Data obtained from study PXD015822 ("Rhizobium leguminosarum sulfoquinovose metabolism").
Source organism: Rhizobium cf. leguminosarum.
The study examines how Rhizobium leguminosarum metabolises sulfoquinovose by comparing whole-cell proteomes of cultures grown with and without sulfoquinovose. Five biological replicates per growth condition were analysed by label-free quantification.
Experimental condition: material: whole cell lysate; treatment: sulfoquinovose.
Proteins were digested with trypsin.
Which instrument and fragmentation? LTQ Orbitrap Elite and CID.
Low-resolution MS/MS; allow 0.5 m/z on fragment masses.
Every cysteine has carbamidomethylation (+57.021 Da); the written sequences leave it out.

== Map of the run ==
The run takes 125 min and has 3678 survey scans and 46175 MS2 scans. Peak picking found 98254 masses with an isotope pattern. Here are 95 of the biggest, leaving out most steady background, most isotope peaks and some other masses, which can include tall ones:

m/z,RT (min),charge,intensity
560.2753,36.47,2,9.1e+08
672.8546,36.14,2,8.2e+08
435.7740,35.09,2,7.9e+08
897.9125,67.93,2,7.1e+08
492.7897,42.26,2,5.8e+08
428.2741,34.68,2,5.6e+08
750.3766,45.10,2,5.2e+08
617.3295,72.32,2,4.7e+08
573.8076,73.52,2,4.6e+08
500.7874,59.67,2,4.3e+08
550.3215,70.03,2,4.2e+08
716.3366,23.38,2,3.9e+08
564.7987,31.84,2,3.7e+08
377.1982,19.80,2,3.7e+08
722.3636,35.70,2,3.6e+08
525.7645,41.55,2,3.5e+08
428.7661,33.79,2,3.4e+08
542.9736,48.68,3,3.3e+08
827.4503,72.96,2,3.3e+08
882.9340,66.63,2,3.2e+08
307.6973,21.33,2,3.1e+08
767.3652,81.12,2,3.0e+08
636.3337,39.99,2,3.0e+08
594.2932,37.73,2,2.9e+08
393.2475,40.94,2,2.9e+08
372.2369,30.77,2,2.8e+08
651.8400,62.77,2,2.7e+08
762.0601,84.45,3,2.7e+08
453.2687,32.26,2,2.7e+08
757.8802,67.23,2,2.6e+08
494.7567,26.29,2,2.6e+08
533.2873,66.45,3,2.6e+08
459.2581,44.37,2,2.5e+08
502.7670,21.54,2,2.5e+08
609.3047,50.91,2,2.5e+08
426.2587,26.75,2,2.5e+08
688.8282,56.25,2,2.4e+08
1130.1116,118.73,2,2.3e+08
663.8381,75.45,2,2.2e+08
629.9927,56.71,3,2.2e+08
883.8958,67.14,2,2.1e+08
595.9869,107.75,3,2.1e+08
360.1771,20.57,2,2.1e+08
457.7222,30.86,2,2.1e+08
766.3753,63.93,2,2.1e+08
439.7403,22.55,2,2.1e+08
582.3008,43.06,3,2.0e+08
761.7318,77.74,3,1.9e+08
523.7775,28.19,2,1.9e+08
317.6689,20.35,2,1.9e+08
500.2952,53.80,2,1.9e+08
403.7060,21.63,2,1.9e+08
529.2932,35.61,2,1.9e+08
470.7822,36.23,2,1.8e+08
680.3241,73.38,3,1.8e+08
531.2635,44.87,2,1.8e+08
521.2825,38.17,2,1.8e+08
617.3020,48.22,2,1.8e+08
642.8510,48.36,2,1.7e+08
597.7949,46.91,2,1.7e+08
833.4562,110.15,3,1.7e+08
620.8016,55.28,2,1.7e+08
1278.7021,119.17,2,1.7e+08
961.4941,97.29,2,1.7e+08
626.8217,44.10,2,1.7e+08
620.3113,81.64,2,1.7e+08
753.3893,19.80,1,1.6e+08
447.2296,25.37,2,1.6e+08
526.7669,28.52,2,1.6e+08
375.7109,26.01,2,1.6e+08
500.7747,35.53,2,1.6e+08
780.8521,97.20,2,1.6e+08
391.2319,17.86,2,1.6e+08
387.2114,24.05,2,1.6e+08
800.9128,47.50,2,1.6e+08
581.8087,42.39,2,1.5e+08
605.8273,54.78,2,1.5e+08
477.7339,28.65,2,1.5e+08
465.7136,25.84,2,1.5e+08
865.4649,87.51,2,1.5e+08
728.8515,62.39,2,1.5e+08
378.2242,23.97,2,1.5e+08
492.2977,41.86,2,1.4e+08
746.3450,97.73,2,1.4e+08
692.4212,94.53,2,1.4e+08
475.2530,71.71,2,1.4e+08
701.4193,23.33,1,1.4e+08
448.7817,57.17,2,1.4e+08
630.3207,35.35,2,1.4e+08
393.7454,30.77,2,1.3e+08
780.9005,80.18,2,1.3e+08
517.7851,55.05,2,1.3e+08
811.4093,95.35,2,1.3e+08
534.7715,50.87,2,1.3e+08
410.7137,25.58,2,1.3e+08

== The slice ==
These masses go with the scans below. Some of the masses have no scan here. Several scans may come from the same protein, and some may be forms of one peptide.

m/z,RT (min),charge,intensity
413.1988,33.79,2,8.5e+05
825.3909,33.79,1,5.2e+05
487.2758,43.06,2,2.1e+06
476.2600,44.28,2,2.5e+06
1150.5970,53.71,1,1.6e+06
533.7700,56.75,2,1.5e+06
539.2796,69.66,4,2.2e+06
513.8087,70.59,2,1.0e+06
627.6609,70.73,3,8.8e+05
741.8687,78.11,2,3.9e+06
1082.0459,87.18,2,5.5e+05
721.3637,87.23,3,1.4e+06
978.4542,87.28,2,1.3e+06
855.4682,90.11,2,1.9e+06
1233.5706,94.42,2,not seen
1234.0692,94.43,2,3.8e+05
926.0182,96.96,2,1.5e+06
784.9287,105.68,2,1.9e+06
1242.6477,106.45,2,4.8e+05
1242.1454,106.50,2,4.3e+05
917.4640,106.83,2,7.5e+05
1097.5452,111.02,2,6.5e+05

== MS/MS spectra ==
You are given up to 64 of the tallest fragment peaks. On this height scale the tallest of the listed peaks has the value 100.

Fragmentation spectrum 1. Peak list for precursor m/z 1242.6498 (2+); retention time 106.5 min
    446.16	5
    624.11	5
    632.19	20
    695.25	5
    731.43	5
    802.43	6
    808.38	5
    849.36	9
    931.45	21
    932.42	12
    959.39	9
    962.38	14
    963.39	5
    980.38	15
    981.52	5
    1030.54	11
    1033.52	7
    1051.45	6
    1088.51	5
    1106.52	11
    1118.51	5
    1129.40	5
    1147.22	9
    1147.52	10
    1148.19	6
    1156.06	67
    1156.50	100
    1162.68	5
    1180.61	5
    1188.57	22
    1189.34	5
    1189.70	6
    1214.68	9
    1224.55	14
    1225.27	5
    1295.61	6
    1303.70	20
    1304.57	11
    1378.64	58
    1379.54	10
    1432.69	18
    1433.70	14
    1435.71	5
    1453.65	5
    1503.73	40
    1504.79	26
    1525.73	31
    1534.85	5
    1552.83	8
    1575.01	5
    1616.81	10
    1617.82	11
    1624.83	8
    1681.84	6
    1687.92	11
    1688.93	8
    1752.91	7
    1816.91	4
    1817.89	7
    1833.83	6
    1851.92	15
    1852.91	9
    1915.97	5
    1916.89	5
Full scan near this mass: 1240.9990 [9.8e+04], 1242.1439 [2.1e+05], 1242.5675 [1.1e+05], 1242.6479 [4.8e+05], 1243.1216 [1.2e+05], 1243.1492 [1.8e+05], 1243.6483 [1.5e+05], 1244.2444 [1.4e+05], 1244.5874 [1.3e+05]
Putative IDs:
1. TAPGLQVEAIAEDGTVEAVSVIDAK as its M+1 isotope, 99%
Protein: gamma-glutamyl-gamma-aminobutyrate hydrolase (A4U53_04955, A0A179BI51, Rhizobium leguminosarum)
Peak labels: y4 446.16 | y6 632.19 | y7 731.43 | y8 802.43 | y9 931.45 | y10 1030.54 | y12 1188.57 | y13 1303.70 | y14 1432.69 | y15 1503.73 | y16 1616.81 | y17 1687.92 | y18 1816.91 | y19 1915.97 | y23^2+ 1156.50 | b10 980.38 | b11 1051.45 | b12 1180.61 | b13 1295.61 | b15 1453.65 | b16 1552.83 | b17 1681.84 | b18 1752.91 | b19 1851.92 | y23-18^2+ 1147.22 | b9-18 849.36 | b10-18 962.38 | b11-18 1033.52 | b12-18 1162.68 | b15-18 1435.71 | b16-18 1534.85 | b19-18 1833.83 | y9 M+1 932.42 | b10 M+1 981.52 | y13 M+1 1304.57 | y14 M+1 1433.70 | y15 M+1 1504.79 | y16 M+1 1617.82 | y17 M+1 1688.93 | b19 M+1 1852.91 | y19 M+1 1916.89

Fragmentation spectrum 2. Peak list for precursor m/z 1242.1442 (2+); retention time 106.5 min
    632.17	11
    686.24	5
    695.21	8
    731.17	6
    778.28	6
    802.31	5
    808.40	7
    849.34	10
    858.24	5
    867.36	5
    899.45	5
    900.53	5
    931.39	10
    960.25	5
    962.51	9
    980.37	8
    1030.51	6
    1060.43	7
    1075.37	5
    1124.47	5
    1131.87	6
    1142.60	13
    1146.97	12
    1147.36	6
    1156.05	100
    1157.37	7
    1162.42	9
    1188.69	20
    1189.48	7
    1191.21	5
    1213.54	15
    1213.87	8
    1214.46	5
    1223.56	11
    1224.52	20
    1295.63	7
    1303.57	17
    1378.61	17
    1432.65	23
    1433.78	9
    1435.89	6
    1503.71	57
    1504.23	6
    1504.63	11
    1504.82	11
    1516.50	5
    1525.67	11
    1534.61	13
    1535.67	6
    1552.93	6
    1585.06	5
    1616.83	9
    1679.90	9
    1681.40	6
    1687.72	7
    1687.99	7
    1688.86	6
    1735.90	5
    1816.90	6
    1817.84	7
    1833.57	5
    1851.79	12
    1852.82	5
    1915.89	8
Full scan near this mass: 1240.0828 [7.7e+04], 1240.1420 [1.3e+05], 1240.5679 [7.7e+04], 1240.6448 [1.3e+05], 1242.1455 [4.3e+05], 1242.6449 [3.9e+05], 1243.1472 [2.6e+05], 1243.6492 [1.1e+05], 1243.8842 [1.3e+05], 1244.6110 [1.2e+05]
Putative IDs:
1. TAPGLQVEAIAEDGTVEAVSVIDAK, 99%
Protein: gamma-glutamyl-gamma-aminobutyrate hydrolase (A4U53_04955, A0A179BI51, Rhizobium leguminosarum)
Peak labels: y6 632.17 | y7 731.17 | y8 802.31 | y9 931.39 | y10 1030.51 | y12 1188.69 | y13 1303.57 | y14 1432.65 | y15 1503.71 | y16 1616.83 | y17 1687.72 | y18 1816.90 | y19 1915.89 | y23^2+ 1156.05 | b9 867.36 | b10 980.37 | b13 1295.63 | b19 1851.79 | y23-18^2+ 1146.97 | b8-18 778.28 | b9-18 849.34 | b10-18 962.51 | b12-18 1162.42 | b16-18 1534.61 | b18-17 1735.90 | y14 M+1 1433.78 | y18 M+1 1817.84 | b19 M+1 1852.82

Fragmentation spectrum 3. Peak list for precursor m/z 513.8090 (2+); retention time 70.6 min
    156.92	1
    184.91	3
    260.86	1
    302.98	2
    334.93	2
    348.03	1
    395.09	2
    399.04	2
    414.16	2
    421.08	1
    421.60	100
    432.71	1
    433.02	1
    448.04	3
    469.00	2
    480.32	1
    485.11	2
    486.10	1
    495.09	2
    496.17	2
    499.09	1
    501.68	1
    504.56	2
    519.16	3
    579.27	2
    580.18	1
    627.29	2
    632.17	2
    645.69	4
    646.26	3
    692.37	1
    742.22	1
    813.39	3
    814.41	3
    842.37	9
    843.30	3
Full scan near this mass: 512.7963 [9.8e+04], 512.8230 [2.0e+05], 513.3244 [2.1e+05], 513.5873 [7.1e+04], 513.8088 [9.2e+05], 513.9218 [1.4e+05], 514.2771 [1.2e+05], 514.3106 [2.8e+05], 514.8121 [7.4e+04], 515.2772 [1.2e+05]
Putative IDs:
1. AIPLLAICR, 98%
Protein: gamma-glutamyl-gamma-aminobutyrate hydrolase (A4U53_04955, A0A179BI51, Rhizobium leguminosarum)
Peak labels: y3 448.04 | y4 519.16 | y7 842.37 | y7^2+ 421.60 | b2 184.91 | b4 395.09 | b6 579.27 | b6 M+1 580.18 | y7 M+1 843.30

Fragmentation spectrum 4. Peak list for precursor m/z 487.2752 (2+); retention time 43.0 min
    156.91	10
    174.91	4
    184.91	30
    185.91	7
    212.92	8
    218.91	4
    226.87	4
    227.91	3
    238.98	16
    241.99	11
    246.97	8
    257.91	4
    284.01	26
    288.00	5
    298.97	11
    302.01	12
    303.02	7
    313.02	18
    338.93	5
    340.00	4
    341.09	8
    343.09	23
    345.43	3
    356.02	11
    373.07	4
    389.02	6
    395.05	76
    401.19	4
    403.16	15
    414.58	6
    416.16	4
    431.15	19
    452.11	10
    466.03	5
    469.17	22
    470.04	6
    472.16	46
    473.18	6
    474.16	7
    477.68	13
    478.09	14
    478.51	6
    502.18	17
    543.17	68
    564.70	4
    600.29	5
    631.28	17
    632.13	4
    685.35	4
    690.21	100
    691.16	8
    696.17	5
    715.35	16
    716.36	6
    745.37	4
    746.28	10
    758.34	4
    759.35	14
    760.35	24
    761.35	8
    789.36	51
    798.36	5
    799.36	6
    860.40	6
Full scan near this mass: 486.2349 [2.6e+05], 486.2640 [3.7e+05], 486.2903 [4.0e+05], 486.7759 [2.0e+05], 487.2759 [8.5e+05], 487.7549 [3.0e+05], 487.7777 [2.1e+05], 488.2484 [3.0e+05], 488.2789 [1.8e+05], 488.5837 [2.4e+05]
Putative IDs:
1. LAVFAEPAR, 99%
Protein: Thiamine phosphate synthase (HLI17_04095, A0A7Y2W3U6, Rhizobium laguerreae)
Peak labels: y1 174.91 | y3 343.09 | y4 472.16 | y5 543.17 | y6 690.21 | y7 789.36 | y7^2+ 395.05 | y8 860.40 | b2 184.91 | b3 284.01 | b4 431.15 | b5 502.18 | b6 631.28 | b8 799.36 | a4 403.16 | a5 474.16 | y1-18 or a2 156.91 | precursor-18^2+ 478.09 | y4 M+1 473.18 | b6 M+1 632.13 | y6 M+1 691.16

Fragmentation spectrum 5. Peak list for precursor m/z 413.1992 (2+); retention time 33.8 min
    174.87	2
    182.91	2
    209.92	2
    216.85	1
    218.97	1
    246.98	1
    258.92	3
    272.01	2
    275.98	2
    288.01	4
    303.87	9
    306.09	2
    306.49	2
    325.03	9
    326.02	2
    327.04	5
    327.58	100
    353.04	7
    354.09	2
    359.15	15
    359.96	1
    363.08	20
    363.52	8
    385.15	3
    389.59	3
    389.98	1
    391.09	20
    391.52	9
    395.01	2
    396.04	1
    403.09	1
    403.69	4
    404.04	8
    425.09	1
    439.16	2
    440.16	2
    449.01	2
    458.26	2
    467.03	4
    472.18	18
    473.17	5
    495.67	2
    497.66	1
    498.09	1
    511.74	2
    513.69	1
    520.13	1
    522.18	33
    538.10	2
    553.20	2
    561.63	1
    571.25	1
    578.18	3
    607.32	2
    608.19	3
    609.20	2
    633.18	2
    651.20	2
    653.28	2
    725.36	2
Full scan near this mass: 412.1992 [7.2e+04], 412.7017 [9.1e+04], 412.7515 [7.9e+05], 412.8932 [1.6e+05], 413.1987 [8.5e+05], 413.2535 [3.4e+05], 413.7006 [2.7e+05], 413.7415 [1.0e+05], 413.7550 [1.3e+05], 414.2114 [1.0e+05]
Putative IDs:
1. DGMYAIR, 99%
Protein: gamma-glutamyl-gamma-aminobutyrate hydrolase (A4U53_04955, A0A179BI51, Rhizobium leguminosarum)
Peak labels: y1 174.87 | y2 288.01 | y3 359.15 | y4 522.18 | y5^2+ 327.58 | b3 303.87 | b4 467.03 | b5 538.10 | precursor-18^2+ 404.04 | y3 M+1 359.96

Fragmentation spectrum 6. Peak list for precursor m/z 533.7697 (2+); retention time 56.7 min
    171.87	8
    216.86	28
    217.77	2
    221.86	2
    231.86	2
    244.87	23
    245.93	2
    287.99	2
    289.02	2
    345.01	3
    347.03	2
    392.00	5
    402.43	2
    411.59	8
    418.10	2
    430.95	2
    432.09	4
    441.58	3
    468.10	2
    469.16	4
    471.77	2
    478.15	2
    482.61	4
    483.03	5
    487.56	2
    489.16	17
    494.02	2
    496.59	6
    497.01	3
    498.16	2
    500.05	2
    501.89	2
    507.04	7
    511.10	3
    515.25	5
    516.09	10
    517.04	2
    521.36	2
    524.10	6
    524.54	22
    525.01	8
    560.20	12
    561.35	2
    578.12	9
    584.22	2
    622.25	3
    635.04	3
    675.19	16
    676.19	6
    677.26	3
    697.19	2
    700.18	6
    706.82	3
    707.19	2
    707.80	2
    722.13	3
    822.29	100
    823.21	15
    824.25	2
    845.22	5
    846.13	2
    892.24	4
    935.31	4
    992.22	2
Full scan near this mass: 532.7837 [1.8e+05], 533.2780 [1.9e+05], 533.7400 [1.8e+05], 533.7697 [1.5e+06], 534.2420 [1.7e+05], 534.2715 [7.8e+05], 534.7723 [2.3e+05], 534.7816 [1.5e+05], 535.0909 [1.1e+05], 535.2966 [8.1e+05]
Putative IDs:
1. MIFDAGSGLR, 99%
Protein: MBL fold metallo-hydrolase (HLI17_00380, A0A7Y2W3M5, Rhizobium laguerreae)
Peak labels: y3 345.01 | y4 432.09 | y5 489.16 | y6 560.20 | y7 675.19 | y8 822.29 | y8^2+ 411.59 | y9 935.31 | y9^2+ 468.10 | b3 392.00 | b4 507.04 | b5 578.12 | b6 635.04 | b7 722.13 | b9 892.24 | a2 216.86 | b2 or y5^2+ 244.87 | precursor-18^2+ 524.54 | y6 M+1 561.35 | y7 M+1 676.19 | y8 M+1 823.21

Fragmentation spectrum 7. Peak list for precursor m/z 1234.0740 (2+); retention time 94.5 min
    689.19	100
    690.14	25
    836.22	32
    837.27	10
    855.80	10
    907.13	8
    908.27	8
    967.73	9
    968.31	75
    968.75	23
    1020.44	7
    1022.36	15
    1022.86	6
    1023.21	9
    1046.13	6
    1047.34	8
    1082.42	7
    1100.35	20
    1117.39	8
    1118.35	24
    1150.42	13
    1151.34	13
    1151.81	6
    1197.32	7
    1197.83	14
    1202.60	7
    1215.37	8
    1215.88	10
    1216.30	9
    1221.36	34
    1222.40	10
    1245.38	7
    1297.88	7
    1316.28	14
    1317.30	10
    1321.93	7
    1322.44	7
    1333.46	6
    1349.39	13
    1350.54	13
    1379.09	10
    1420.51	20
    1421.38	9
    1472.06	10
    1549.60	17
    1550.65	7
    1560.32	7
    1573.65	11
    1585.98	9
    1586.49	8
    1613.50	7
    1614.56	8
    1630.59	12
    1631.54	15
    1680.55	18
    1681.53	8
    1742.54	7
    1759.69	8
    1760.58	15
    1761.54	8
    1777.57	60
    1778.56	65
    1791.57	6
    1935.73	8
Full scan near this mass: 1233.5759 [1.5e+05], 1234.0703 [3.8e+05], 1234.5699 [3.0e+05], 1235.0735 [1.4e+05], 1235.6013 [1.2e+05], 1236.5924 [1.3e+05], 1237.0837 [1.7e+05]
Putative IDs:
1. TDEQLAQMEAQAQDAFPGAFAAR as its M+1 isotope, 90%
Protein: MBL fold metallo-hydrolase (HLI17_00380, A0A7Y2W3M5, Rhizobium laguerreae)
Peak labels: y7 689.19 | y8 836.22 | y10 1022.36 | y11 1150.42 | y12 1221.36 | y13 1349.39 | y14 1420.51 | y15 1549.60 | y16 1680.55 | b9 1046.13 | b10 1117.39 | b11 1245.38 | b12 1316.28 | b15 1630.59 | b16 1777.57 | y17-17 1791.57 | b10-17 1100.35 | b15-17 1613.50 | b16-18 1759.69 | b16-17 1760.58 | y7 M+1 690.14 | y8 M+1 837.27 | y12 M+1 1222.40 | b12 M+1 1317.30 | y13 M+1 1350.54 | y14 M+1 1421.38 | y15 M+1 1550.65 | b15-17 M+1 1614.56 | b15 M+1 1631.54 | y16 M+1 1681.53 | b16-17 M+1 1761.54 | b16 M+1 1778.56

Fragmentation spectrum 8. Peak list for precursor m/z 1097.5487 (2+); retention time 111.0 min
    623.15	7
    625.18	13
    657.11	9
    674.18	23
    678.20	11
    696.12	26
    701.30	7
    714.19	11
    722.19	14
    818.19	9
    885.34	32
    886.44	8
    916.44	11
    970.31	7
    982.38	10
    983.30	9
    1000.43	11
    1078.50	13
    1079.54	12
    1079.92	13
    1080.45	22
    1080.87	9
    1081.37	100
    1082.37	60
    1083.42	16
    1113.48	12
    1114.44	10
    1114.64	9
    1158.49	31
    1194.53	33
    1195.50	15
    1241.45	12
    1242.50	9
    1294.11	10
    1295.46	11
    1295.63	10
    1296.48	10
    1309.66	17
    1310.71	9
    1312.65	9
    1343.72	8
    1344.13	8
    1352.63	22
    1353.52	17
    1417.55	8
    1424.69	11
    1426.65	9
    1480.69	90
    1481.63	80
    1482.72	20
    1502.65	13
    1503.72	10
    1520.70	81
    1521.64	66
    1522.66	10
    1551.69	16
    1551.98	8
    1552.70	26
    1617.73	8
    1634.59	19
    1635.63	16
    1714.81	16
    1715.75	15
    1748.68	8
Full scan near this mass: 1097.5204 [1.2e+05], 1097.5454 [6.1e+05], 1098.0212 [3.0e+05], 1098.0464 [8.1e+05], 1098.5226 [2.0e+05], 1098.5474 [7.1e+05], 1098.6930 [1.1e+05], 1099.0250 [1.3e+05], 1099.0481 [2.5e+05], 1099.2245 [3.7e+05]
Putative IDs:
1. DFLALNPAGTLPVYVDDSMR, 90%
Protein: Glutathione S-transferase (A4A59_13660, A0A154IKZ1, Rhizobium leguminosarum)
Peak labels: y5 623.15 | y6 722.19 | y7 885.34 | y9 1081.37 | y10 1194.53 | y11 1295.46 | y12 1352.63 | y14 1520.70 | y15 1634.59 | b6 674.18 | b10 1000.43 | b11 1113.48 | b13 1309.66 | y14-18 1502.65 | y15-17 1617.73 | b10-18 982.38 | y7 M+1 886.44 | y9 M+1 1082.37 | b11 M+1 1114.44 | y10 M+1 1195.50 | b13 M+1 1310.71 | y12 M+1 1353.52 | y14-18 M+1 1503.72 | y14 M+1 1521.64 | y15 M+1 1635.63

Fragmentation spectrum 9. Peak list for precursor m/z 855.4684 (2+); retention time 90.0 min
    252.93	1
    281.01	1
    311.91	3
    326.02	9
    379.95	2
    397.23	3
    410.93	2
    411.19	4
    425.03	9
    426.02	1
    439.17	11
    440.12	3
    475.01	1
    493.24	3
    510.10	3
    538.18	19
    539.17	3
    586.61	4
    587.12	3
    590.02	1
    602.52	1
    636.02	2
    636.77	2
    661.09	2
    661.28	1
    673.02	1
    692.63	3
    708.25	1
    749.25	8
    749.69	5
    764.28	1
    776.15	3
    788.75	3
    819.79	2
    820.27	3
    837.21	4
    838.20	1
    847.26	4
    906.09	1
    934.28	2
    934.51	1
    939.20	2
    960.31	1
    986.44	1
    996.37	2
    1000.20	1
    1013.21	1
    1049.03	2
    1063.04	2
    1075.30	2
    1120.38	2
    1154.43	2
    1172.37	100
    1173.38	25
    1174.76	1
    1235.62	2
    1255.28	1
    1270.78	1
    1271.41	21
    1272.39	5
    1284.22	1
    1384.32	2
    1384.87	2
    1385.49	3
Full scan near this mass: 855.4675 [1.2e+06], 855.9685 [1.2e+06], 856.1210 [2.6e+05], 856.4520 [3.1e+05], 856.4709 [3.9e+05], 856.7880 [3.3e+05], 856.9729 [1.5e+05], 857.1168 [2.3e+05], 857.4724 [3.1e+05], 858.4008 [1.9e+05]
Putative IDs:
1. LVLIVPDIADADEQAK, 99%
Protein: Thiamine phosphate synthase (HLI17_04095, A0A7Y2W3U6, Rhizobium laguerreae)
Peak labels: y7 776.15 | y8 847.26 | y11 1172.37 | y11^2+ 586.61 | y12 1271.41 | y13^2+ 692.63 | y14^2+ 749.25 | b3 326.02 | b4 439.17 | b5 538.18 | a4 411.19 | a5 510.10 | b4 M+1 440.12 | b5 M+1 539.17 | y11 M+1 1173.38 | y12 M+1 1272.39

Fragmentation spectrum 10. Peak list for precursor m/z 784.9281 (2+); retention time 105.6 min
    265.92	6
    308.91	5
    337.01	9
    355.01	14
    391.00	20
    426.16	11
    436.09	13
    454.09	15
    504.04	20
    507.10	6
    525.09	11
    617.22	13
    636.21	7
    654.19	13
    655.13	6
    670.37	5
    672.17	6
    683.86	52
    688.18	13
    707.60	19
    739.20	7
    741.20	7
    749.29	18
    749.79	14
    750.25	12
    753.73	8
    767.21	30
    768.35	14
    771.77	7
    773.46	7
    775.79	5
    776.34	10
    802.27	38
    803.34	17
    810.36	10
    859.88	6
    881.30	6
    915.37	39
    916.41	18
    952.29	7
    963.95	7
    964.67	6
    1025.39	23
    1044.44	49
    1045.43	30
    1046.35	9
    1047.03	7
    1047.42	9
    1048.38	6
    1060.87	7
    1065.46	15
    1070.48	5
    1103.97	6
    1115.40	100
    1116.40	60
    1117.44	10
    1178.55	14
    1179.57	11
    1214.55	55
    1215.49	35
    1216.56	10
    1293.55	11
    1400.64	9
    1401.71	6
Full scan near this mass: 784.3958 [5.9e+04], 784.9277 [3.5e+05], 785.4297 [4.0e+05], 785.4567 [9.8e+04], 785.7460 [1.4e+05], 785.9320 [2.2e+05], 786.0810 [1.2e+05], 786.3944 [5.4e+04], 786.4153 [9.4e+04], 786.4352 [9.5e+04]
Putative IDs:
1. APSVVAEINALLDEK, 99%
Protein: Thiamine phosphate synthase (HLI17_04095, A0A7Y2W3U6, Rhizobium laguerreae)
Peak labels: y3 391.00 | y4 504.04 | y5 617.22 | y6 688.18 | y7 802.27 | y8 915.37 | y9 1044.44 | y10 1115.40 | y11 1214.55 | y13 1400.64 | y14^2+ 749.79 | b4 355.01 | b5 454.09 | b6 525.09 | b7 654.19 | b8 767.21 | b9 881.30 | b10 952.29 | b11 1065.46 | b12 1178.55 | b13 1293.55 | y6-18 670.37 | b4-18 337.01 | b5-18 436.09 | b6-18 507.10 | b7-18 636.21 | b11-18 1047.42 | a5 426.16 | a8 739.20 | precursor-18^2+ 775.79 | b7 M+1 655.13 | b8 M+1 768.35 | y7 M+1 803.34 | y8 M+1 916.41 | y9 M+1 1045.43 | y10 M+1 1116.40 | b12 M+1 1179.57 | y11 M+1 1215.49 | y13 M+1 1401.71

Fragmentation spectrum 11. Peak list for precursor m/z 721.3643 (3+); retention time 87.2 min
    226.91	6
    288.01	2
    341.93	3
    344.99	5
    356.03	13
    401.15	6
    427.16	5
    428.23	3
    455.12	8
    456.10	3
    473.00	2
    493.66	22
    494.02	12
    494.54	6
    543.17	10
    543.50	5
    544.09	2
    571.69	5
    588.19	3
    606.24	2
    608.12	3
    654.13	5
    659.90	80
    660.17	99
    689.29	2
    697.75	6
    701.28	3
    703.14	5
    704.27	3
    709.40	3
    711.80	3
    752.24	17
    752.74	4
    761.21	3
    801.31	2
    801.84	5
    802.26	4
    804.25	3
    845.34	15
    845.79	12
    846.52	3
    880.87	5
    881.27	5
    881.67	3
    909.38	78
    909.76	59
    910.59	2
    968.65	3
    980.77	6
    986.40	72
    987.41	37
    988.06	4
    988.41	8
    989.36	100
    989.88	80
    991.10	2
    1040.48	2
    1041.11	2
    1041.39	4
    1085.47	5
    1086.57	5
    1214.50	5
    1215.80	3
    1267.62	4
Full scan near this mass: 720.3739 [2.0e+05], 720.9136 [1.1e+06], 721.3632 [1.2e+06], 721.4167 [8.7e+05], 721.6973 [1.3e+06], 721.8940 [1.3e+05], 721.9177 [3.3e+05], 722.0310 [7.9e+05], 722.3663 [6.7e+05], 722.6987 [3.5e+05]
Putative IDs:
1. ALCGASVISEYLDETHGVLK, 90%
Protein: Glutathione S-transferase (A4A59_13660, A0A154IKZ1, Rhizobium leguminosarum)
Peak labels: y13^2+ 752.24 | y14^2+ 801.84 | y15^2+ 845.34 | y16^2+ 880.87 | y17^2+ 909.38 | y18^2+ 989.36 | y18^3+ 660.17 | b6-17 543.17

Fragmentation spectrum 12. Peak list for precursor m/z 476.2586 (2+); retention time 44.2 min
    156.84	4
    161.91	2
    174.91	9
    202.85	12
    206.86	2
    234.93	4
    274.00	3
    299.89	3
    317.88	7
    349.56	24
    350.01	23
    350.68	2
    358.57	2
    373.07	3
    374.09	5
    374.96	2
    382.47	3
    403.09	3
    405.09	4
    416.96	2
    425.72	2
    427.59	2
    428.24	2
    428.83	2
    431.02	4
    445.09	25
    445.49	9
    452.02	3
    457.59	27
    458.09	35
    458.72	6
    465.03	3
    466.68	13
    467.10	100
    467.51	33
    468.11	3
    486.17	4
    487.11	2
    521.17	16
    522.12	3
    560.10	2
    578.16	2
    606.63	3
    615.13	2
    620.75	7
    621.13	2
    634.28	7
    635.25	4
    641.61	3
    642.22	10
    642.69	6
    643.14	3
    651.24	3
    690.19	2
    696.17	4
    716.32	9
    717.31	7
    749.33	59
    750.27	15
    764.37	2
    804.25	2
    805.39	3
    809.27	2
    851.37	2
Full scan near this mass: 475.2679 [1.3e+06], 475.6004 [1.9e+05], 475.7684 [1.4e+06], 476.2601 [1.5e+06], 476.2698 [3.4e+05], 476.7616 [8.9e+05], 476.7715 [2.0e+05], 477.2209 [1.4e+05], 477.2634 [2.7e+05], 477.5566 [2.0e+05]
Putative IDs:
1. TTDLFQVK, 99%
Protein: MBL fold metallo-hydrolase (HLI17_00380, A0A7Y2W3M5, Rhizobium laguerreae)
Peak labels: y3 374.09 | y4 521.17 | y5 634.28 | y6 749.33 | b2 202.85 | b4 431.02 | b5 578.16 | b7 805.39 | a2 174.91 | precursor-18^2+ 467.10 | y4 M+1 522.12 | y5 M+1 635.25 | y6 M+1 750.27

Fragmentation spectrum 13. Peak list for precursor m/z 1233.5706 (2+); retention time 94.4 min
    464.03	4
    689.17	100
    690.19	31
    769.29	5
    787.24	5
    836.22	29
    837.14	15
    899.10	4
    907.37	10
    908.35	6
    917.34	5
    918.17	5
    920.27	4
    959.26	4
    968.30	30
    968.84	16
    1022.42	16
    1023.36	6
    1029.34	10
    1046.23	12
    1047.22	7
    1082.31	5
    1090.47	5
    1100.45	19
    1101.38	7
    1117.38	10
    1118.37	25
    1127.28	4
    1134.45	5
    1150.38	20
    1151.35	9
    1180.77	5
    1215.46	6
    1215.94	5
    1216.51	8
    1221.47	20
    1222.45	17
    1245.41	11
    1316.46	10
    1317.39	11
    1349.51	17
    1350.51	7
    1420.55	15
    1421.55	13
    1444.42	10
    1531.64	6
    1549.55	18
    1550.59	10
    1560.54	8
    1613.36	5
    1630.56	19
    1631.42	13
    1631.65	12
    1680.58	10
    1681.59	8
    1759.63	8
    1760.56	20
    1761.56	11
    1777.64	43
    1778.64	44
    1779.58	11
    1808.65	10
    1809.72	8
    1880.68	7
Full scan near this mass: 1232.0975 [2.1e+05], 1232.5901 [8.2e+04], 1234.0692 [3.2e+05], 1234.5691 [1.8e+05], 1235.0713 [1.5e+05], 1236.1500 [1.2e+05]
Putative IDs:
1. TDEQLAQMEAQAQDAFPGAFAAR, 99%
Protein: MBL fold metallo-hydrolase (HLI17_00380, A0A7Y2W3M5, Rhizobium laguerreae)
Peak labels: y4 464.03 | y7 689.17 | y8 836.22 | y9 907.37 | y10 1022.42 | y11 1150.38 | y12 1221.47 | y13 1349.51 | y14 1420.55 | y15 1549.55 | y16 1680.58 | y17 1808.65 | b8 917.34 | b9 1046.23 | b10 1117.38 | b11 1245.41 | b12 1316.46 | b13 1444.42 | b15 1630.56 | b16 1777.64 | b7-17 769.29 | b8-18 899.10 | b9-17 1029.34 | b10-17 1100.45 | b15-17 1613.36 | b16-18 1759.63 | b16-17 1760.56 | y7 M+1 690.19 | y8 M+1 837.14 | y9 M+1 908.35 | y10 M+1 1023.36 | b9 M+1 1047.22 | b10-17 M+1 1101.38 | y11 M+1 1151.35 | y12 M+1 1222.45 | y13 M+1 1350.51 | y14 M+1 1421.55 | y15 M+1 1550.59 | b15 M+1 1631.42 | y16 M+1 1681.59 | b16-17 M+1 1761.56 | b16 M+1 1778.64 | y17 M+1 1809.72

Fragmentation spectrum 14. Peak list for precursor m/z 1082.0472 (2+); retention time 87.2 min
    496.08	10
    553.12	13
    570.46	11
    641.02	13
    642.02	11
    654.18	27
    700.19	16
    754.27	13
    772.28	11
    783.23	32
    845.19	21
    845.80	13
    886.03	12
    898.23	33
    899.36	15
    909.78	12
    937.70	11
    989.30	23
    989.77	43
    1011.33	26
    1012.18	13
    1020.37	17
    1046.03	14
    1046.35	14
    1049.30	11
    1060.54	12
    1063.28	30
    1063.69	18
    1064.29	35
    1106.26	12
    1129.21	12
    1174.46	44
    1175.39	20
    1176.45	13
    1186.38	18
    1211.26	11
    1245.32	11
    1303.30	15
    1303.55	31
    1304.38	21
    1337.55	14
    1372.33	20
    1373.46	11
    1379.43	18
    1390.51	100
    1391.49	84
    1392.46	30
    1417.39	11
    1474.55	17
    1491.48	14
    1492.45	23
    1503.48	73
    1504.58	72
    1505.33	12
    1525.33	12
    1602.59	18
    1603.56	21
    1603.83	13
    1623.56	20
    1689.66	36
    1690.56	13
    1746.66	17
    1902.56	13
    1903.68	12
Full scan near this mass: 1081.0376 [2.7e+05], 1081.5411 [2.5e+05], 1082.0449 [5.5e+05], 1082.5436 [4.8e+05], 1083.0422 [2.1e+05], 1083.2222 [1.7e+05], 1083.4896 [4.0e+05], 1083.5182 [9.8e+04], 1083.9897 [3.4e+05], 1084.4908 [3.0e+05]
Putative IDs:
1. ALCGASVISEYLDETHGVLK as its M+1 isotope, 99%
Protein: Glutathione S-transferase (A4A59_13660, A0A154IKZ1, Rhizobium leguminosarum)
Peak labels: y5 553.12 | y6 654.18 | y7 783.23 | y8 898.23 | y9 1011.33 | y10 1174.46 | y11 1303.55 | y12 1390.51 | y13 1503.48 | y14 1602.59 | y15 1689.66 | y15^2+ 845.19 | y17^2+ 909.78 | y18^2+ 989.77 | y19^2+ 1046.35 | b8 772.28 | b13 1379.43 | b16 1746.66 | b18 1902.56 | b8-18 754.27 | y8 M+1 899.36 | y9 M+1 1012.18 | y10 M+1 1175.39 | y11 M+1 1304.38 | y12 M+1 1391.49 | y13 M+1 1504.58 | y14 M+1 1603.56 | y15 M+1 1690.56 | b18 M+1 1903.68

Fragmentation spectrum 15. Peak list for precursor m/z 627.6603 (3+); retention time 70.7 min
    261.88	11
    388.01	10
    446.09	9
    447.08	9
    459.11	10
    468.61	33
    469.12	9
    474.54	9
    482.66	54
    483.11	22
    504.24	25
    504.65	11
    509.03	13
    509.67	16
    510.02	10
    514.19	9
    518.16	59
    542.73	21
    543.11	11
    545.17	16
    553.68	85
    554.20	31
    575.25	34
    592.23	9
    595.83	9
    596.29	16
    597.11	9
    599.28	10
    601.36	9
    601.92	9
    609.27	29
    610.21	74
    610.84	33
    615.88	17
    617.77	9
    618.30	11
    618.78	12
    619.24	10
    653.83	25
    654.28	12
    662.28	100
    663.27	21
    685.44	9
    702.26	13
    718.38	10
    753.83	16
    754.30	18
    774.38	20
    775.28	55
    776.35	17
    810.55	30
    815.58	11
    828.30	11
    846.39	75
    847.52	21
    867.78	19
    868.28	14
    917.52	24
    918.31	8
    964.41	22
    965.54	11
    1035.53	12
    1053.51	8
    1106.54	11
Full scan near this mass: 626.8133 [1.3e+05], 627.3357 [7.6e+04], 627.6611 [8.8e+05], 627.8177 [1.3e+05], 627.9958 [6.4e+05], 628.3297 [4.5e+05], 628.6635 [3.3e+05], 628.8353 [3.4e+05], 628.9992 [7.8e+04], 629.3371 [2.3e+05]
Putative IDs:
1. ADGLHISGNVAALSEAIDK, 99%
Protein: Thiamine phosphate synthase (HLI17_04095, A0A7Y2W3U6, Rhizobium laguerreae)
Peak labels: y4 446.09 | y5 575.25 | y6 662.28 | y7 775.28 | y8 846.39 | y9 917.52 | y9^2+ 459.11 | b10 964.41 | b10^2+ 482.66 | b11 1035.53 | b11^2+ 518.16 | b12 1106.54 | b12^2+ 553.68 | b13^2+ 610.21 | b14^2+ 653.83 | b15^2+ 718.38 | b16^2+ or y15-18^2+ 753.83 | b17^2+ or y16-18^2+ 810.55 | y6 M+1 663.27 | y7 M+1 776.35 | y8 M+1 847.52 | b10 M+1 965.54

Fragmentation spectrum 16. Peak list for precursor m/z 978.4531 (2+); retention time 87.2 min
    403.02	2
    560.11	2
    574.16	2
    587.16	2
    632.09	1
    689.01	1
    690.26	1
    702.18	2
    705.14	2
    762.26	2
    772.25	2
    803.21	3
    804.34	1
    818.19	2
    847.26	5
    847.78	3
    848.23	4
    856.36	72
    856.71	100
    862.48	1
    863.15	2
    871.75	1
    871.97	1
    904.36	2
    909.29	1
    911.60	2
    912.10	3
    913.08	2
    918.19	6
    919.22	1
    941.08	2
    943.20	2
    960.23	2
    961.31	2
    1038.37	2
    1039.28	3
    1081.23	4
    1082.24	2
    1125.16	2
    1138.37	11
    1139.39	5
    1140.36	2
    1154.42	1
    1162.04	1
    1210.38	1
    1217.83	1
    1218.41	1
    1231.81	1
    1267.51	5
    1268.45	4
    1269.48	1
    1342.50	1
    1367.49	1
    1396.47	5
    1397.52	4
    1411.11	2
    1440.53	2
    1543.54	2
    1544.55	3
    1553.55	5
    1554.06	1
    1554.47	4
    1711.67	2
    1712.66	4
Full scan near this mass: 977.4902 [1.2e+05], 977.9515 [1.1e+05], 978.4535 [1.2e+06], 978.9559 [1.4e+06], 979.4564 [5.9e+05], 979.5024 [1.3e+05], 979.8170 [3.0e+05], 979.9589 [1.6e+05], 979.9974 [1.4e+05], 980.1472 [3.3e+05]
Putative IDs:
1. MIPAFEEGYDTDAILDR, 99%
Protein: gamma-glutamyl-gamma-aminobutyrate hydrolase (A4U53_04955, A0A179BI51, Rhizobium leguminosarum)
Peak labels: y3 403.02 | y5 587.16 | y6 702.18 | y7 803.21 | y8 918.19 | y9 1081.23 | y10 1138.37 | y11 1267.51 | y12 1396.47 | y13 1543.54 | y15 1711.67 | y15^2+ 856.71 | b5 560.11 | b7 818.19 | b14 1553.55 | y7 M+1 804.34 | y8 M+1 919.22 | y9 M+1 1082.24 | y10 M+1 1139.39 | y11 M+1 1268.45 | y12 M+1 1397.52

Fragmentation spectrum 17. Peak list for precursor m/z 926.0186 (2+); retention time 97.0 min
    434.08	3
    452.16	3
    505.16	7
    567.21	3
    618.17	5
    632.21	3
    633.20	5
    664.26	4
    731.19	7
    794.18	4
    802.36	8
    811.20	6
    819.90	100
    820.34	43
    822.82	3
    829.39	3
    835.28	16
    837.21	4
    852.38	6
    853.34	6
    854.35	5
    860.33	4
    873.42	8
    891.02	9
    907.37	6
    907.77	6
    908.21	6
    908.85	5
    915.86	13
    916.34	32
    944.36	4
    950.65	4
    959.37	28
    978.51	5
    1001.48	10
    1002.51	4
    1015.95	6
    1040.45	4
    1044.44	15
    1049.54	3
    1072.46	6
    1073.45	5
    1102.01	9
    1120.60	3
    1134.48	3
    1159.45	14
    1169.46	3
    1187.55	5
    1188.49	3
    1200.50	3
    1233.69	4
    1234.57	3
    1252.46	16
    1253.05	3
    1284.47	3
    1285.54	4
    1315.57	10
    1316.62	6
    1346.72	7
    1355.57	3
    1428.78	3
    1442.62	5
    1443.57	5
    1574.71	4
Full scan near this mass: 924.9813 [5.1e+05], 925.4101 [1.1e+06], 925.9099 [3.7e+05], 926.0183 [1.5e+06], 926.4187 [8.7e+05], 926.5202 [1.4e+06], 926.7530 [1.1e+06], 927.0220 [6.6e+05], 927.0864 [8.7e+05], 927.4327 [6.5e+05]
Putative IDs:
1. LVPLIQDAGAAALIAGDSR, 99%
Protein: Thiamine phosphate synthase (HLI17_04095, A0A7Y2W3U6, Rhizobium laguerreae)
Peak labels: y4 434.08 | y5 505.16 | y6 618.17 | y7 731.19 | y8 802.36 | y9 873.42 | y10 944.36 | y11 1001.48 | y12 1072.46 | y13 1187.55 | y14 1315.57 | y15 1428.78 | y17^2+ 819.90 | b6 664.26 | b9 907.37 | b10 978.51 | b11 1049.54 | b12 1120.60 | b13 1233.69 | b14 1346.72 | y13-18 1169.46 | y11 M+1 1002.51 | y12 M+1 1073.45 | y13 M+1 1188.49 | b13 M+1 1234.57 | y14 M+1 1316.62

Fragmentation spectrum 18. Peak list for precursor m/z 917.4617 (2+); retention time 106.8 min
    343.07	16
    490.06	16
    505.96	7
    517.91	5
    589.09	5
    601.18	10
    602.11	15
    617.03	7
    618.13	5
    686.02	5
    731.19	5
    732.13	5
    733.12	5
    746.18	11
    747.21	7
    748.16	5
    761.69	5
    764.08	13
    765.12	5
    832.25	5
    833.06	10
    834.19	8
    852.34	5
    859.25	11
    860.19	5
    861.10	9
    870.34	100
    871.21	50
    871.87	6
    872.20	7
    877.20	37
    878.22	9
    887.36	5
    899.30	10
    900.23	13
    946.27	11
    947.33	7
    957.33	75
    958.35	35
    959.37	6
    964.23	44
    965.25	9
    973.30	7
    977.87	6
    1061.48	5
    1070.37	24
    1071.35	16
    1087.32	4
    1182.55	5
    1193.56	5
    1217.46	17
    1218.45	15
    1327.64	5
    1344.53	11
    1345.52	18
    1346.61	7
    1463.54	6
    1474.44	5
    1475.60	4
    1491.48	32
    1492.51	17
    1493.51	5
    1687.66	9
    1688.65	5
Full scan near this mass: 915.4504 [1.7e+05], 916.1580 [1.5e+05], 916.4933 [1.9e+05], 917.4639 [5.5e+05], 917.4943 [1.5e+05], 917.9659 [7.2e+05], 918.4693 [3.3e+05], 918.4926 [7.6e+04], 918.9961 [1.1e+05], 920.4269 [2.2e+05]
Putative IDs:
1. EMVEQFISPPWFPVK, 99%
Protein: MBL fold metallo-hydrolase (HLI17_00380, A0A7Y2W3M5, Rhizobium laguerreae)
Peak labels: y3 343.07 | y4 490.06 | y7 870.34 | y8 957.33 | y9 1070.37 | y10 1217.46 | y11 1345.52 | b5 617.03 | b6 764.08 | b7 877.20 | b8 964.23 | b9 1061.48 | b11 1344.53 | b12 1491.48 | b14 1687.66 | y7-18 852.34 | y11-18 1327.64 | b6-18 746.18 | b7-18 859.25 | b8-18 946.27 | b12-17 1474.44 | a5 589.09 | a12 1463.54 | b6 M+1 765.12 | y7 M+1 871.21 | b7 M+1 878.22 | y8 M+1 958.35 | b8 M+1 965.25 | y9 M+1 1071.35 | y10 M+1 1218.45 | y11 M+1 1346.61 | b12-17 M+1 1475.60 | b12 M+1 1492.51 | b14 M+1 1688.65

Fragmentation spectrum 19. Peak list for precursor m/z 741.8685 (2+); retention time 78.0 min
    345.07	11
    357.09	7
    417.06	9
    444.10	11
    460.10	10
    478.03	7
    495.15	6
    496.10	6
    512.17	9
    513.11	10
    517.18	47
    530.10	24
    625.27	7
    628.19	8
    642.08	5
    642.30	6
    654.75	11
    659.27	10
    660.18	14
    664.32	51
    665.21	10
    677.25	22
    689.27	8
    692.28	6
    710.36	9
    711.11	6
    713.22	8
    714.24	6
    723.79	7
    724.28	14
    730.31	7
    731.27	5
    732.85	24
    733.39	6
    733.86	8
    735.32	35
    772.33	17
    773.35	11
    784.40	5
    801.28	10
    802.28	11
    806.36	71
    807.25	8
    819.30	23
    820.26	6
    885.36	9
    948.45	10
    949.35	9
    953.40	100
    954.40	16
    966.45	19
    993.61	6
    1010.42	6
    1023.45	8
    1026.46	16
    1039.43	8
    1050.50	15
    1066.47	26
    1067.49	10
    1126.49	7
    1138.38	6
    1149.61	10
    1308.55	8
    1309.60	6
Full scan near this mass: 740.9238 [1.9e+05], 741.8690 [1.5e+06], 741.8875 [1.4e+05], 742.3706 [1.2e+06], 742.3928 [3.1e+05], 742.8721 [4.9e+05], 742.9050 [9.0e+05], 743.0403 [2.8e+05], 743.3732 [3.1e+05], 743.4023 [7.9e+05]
Putative IDs:
1. SSNQLFAAFGDAVR, 99%
Protein: gamma-glutamyl-gamma-aminobutyrate hydrolase (A4U53_04955, A0A179BI51, Rhizobium leguminosarum)
Peak labels: y3 345.07 | y4 460.10 | y5 517.18 | y6 664.32 | y7 735.32 | y8 806.36 | y9 953.40 | y10 1066.47 | y12^2+ 654.75 | b4 417.06 | b5 530.10 | b6 677.25 | b8 819.30 | b9 966.45 | b10 1023.45 | b11 1138.38 | b5-18 512.17 | b5-17 513.11 | b6-18 659.27 | b6-17 660.18 | b7-18 730.31 | b8-18 801.28 | b8-17 802.28 | b9-18 948.45 | y12 or b13 1308.55 | precursor-18^2+ 732.85 | y6 M+1 665.21 | y8 M+1 807.25 | b8 M+1 820.26 | y9 M+1 954.40 | y10 M+1 1067.49

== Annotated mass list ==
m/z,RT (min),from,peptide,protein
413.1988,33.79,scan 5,DGMYAIR,gamma-glutamyl-gamma-aminobutyrate hydrolase (A0A179BI51)
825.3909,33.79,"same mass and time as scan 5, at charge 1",DGMYAIR,gamma-glutamyl-gamma-aminobutyrate hydrolase (A0A179BI51)
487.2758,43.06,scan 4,LAVFAEPAR,Thiamine phosphate synthase (A0A7Y2W3U6)
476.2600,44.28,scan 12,TTDLFQVK,MBL fold metallo-hydrolase (A0A7Y2W3M5)
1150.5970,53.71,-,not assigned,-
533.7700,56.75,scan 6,MIFDAGSGLR,MBL fold metallo-hydrolase (A0A7Y2W3M5)
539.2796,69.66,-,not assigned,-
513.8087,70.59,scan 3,AIPLLAICR,gamma-glutamyl-gamma-aminobutyrate hydrolase (A0A179BI51)
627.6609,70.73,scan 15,ADGLHISGNVAALSEAIDK,Thiamine phosphate synthase (A0A7Y2W3U6)
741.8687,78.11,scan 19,SSNQLFAAFGDAVR,gamma-glutamyl-gamma-aminobutyrate hydrolase (A0A179BI51)
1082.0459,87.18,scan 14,ALCGASVISEYLDETHGVLK as its M+1 isotope,Glutathione S-transferase (A0A154IKZ1)
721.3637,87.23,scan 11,ALCGASVISEYLDETHGVLK,Glutathione S-transferase (A0A154IKZ1)
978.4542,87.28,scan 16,MIPAFEEGYDTDAILDR,gamma-glutamyl-gamma-aminobutyrate hydrolase (A0A179BI51)
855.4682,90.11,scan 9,LVLIVPDIADADEQAK,Thiamine phosphate synthase (A0A7Y2W3U6)
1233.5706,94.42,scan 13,TDEQLAQMEAQAQDAFPGAFAAR,MBL fold metallo-hydrolase (A0A7Y2W3M5)
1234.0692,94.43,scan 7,TDEQLAQMEAQAQDAFPGAFAAR as its M+1 isotope,MBL fold metallo-hydrolase (A0A7Y2W3M5)
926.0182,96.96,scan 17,LVPLIQDAGAAALIAGDSR,Thiamine phosphate synthase (A0A7Y2W3U6)
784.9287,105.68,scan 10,APSVVAEINALLDEK,Thiamine phosphate synthase (A0A7Y2W3U6)
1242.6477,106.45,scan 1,TAPGLQVEAIAEDGTVEAVSVIDAK as its M+1 isotope,gamma-glutamyl-gamma-aminobutyrate hydrolase (A0A179BI51)
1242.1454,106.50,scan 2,TAPGLQVEAIAEDGTVEAVSVIDAK,gamma-glutamyl-gamma-aminobutyrate hydrolase (A0A179BI51)
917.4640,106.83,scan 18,EMVEQFISPPWFPVK,MBL fold metallo-hydrolase (A0A7Y2W3M5)
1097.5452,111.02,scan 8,DFLALNPAGTLPVYVDDSMR,Glutathione S-transferase (A0A154IKZ1)

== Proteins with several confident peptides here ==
- Scans 1, 2, 3, 5, 16 and 19: 5 peptides of gamma-glutamyl-gamma-aminobutyrate hydrolase (A4U53_04955, A0A179BI51, Rhizobium leguminosarum). These scans cover residues 41-57, 105-113, 148-154, 187-211 and 230-243 of its 259 residues.
- Scans 4, 9, 10, 15 and 17: 5 peptides of Thiamine phosphate synthase (HLI17_04095, A0A7Y2W3U6, Rhizobium laguerreae). These scans cover residues 10-25, 58-76, 83-101 and 188-211 of its 217 residues.
- Scans 6, 7, 12, 13 and 18: 4 peptides of MBL fold metallo-hydrolase (HLI17_00380, A0A7Y2W3M5, Rhizobium laguerreae). These scans cover residues 2-9, 43-52, 109-123 and 247-269 of its 276 residues.
- Scans 8, 11 and 14: 2 peptides of Glutathione S-transferase (A4A59_13660, A0A154IKZ1, Rhizobium leguminosarum). These scans cover residues 40-79 of its 230 residues.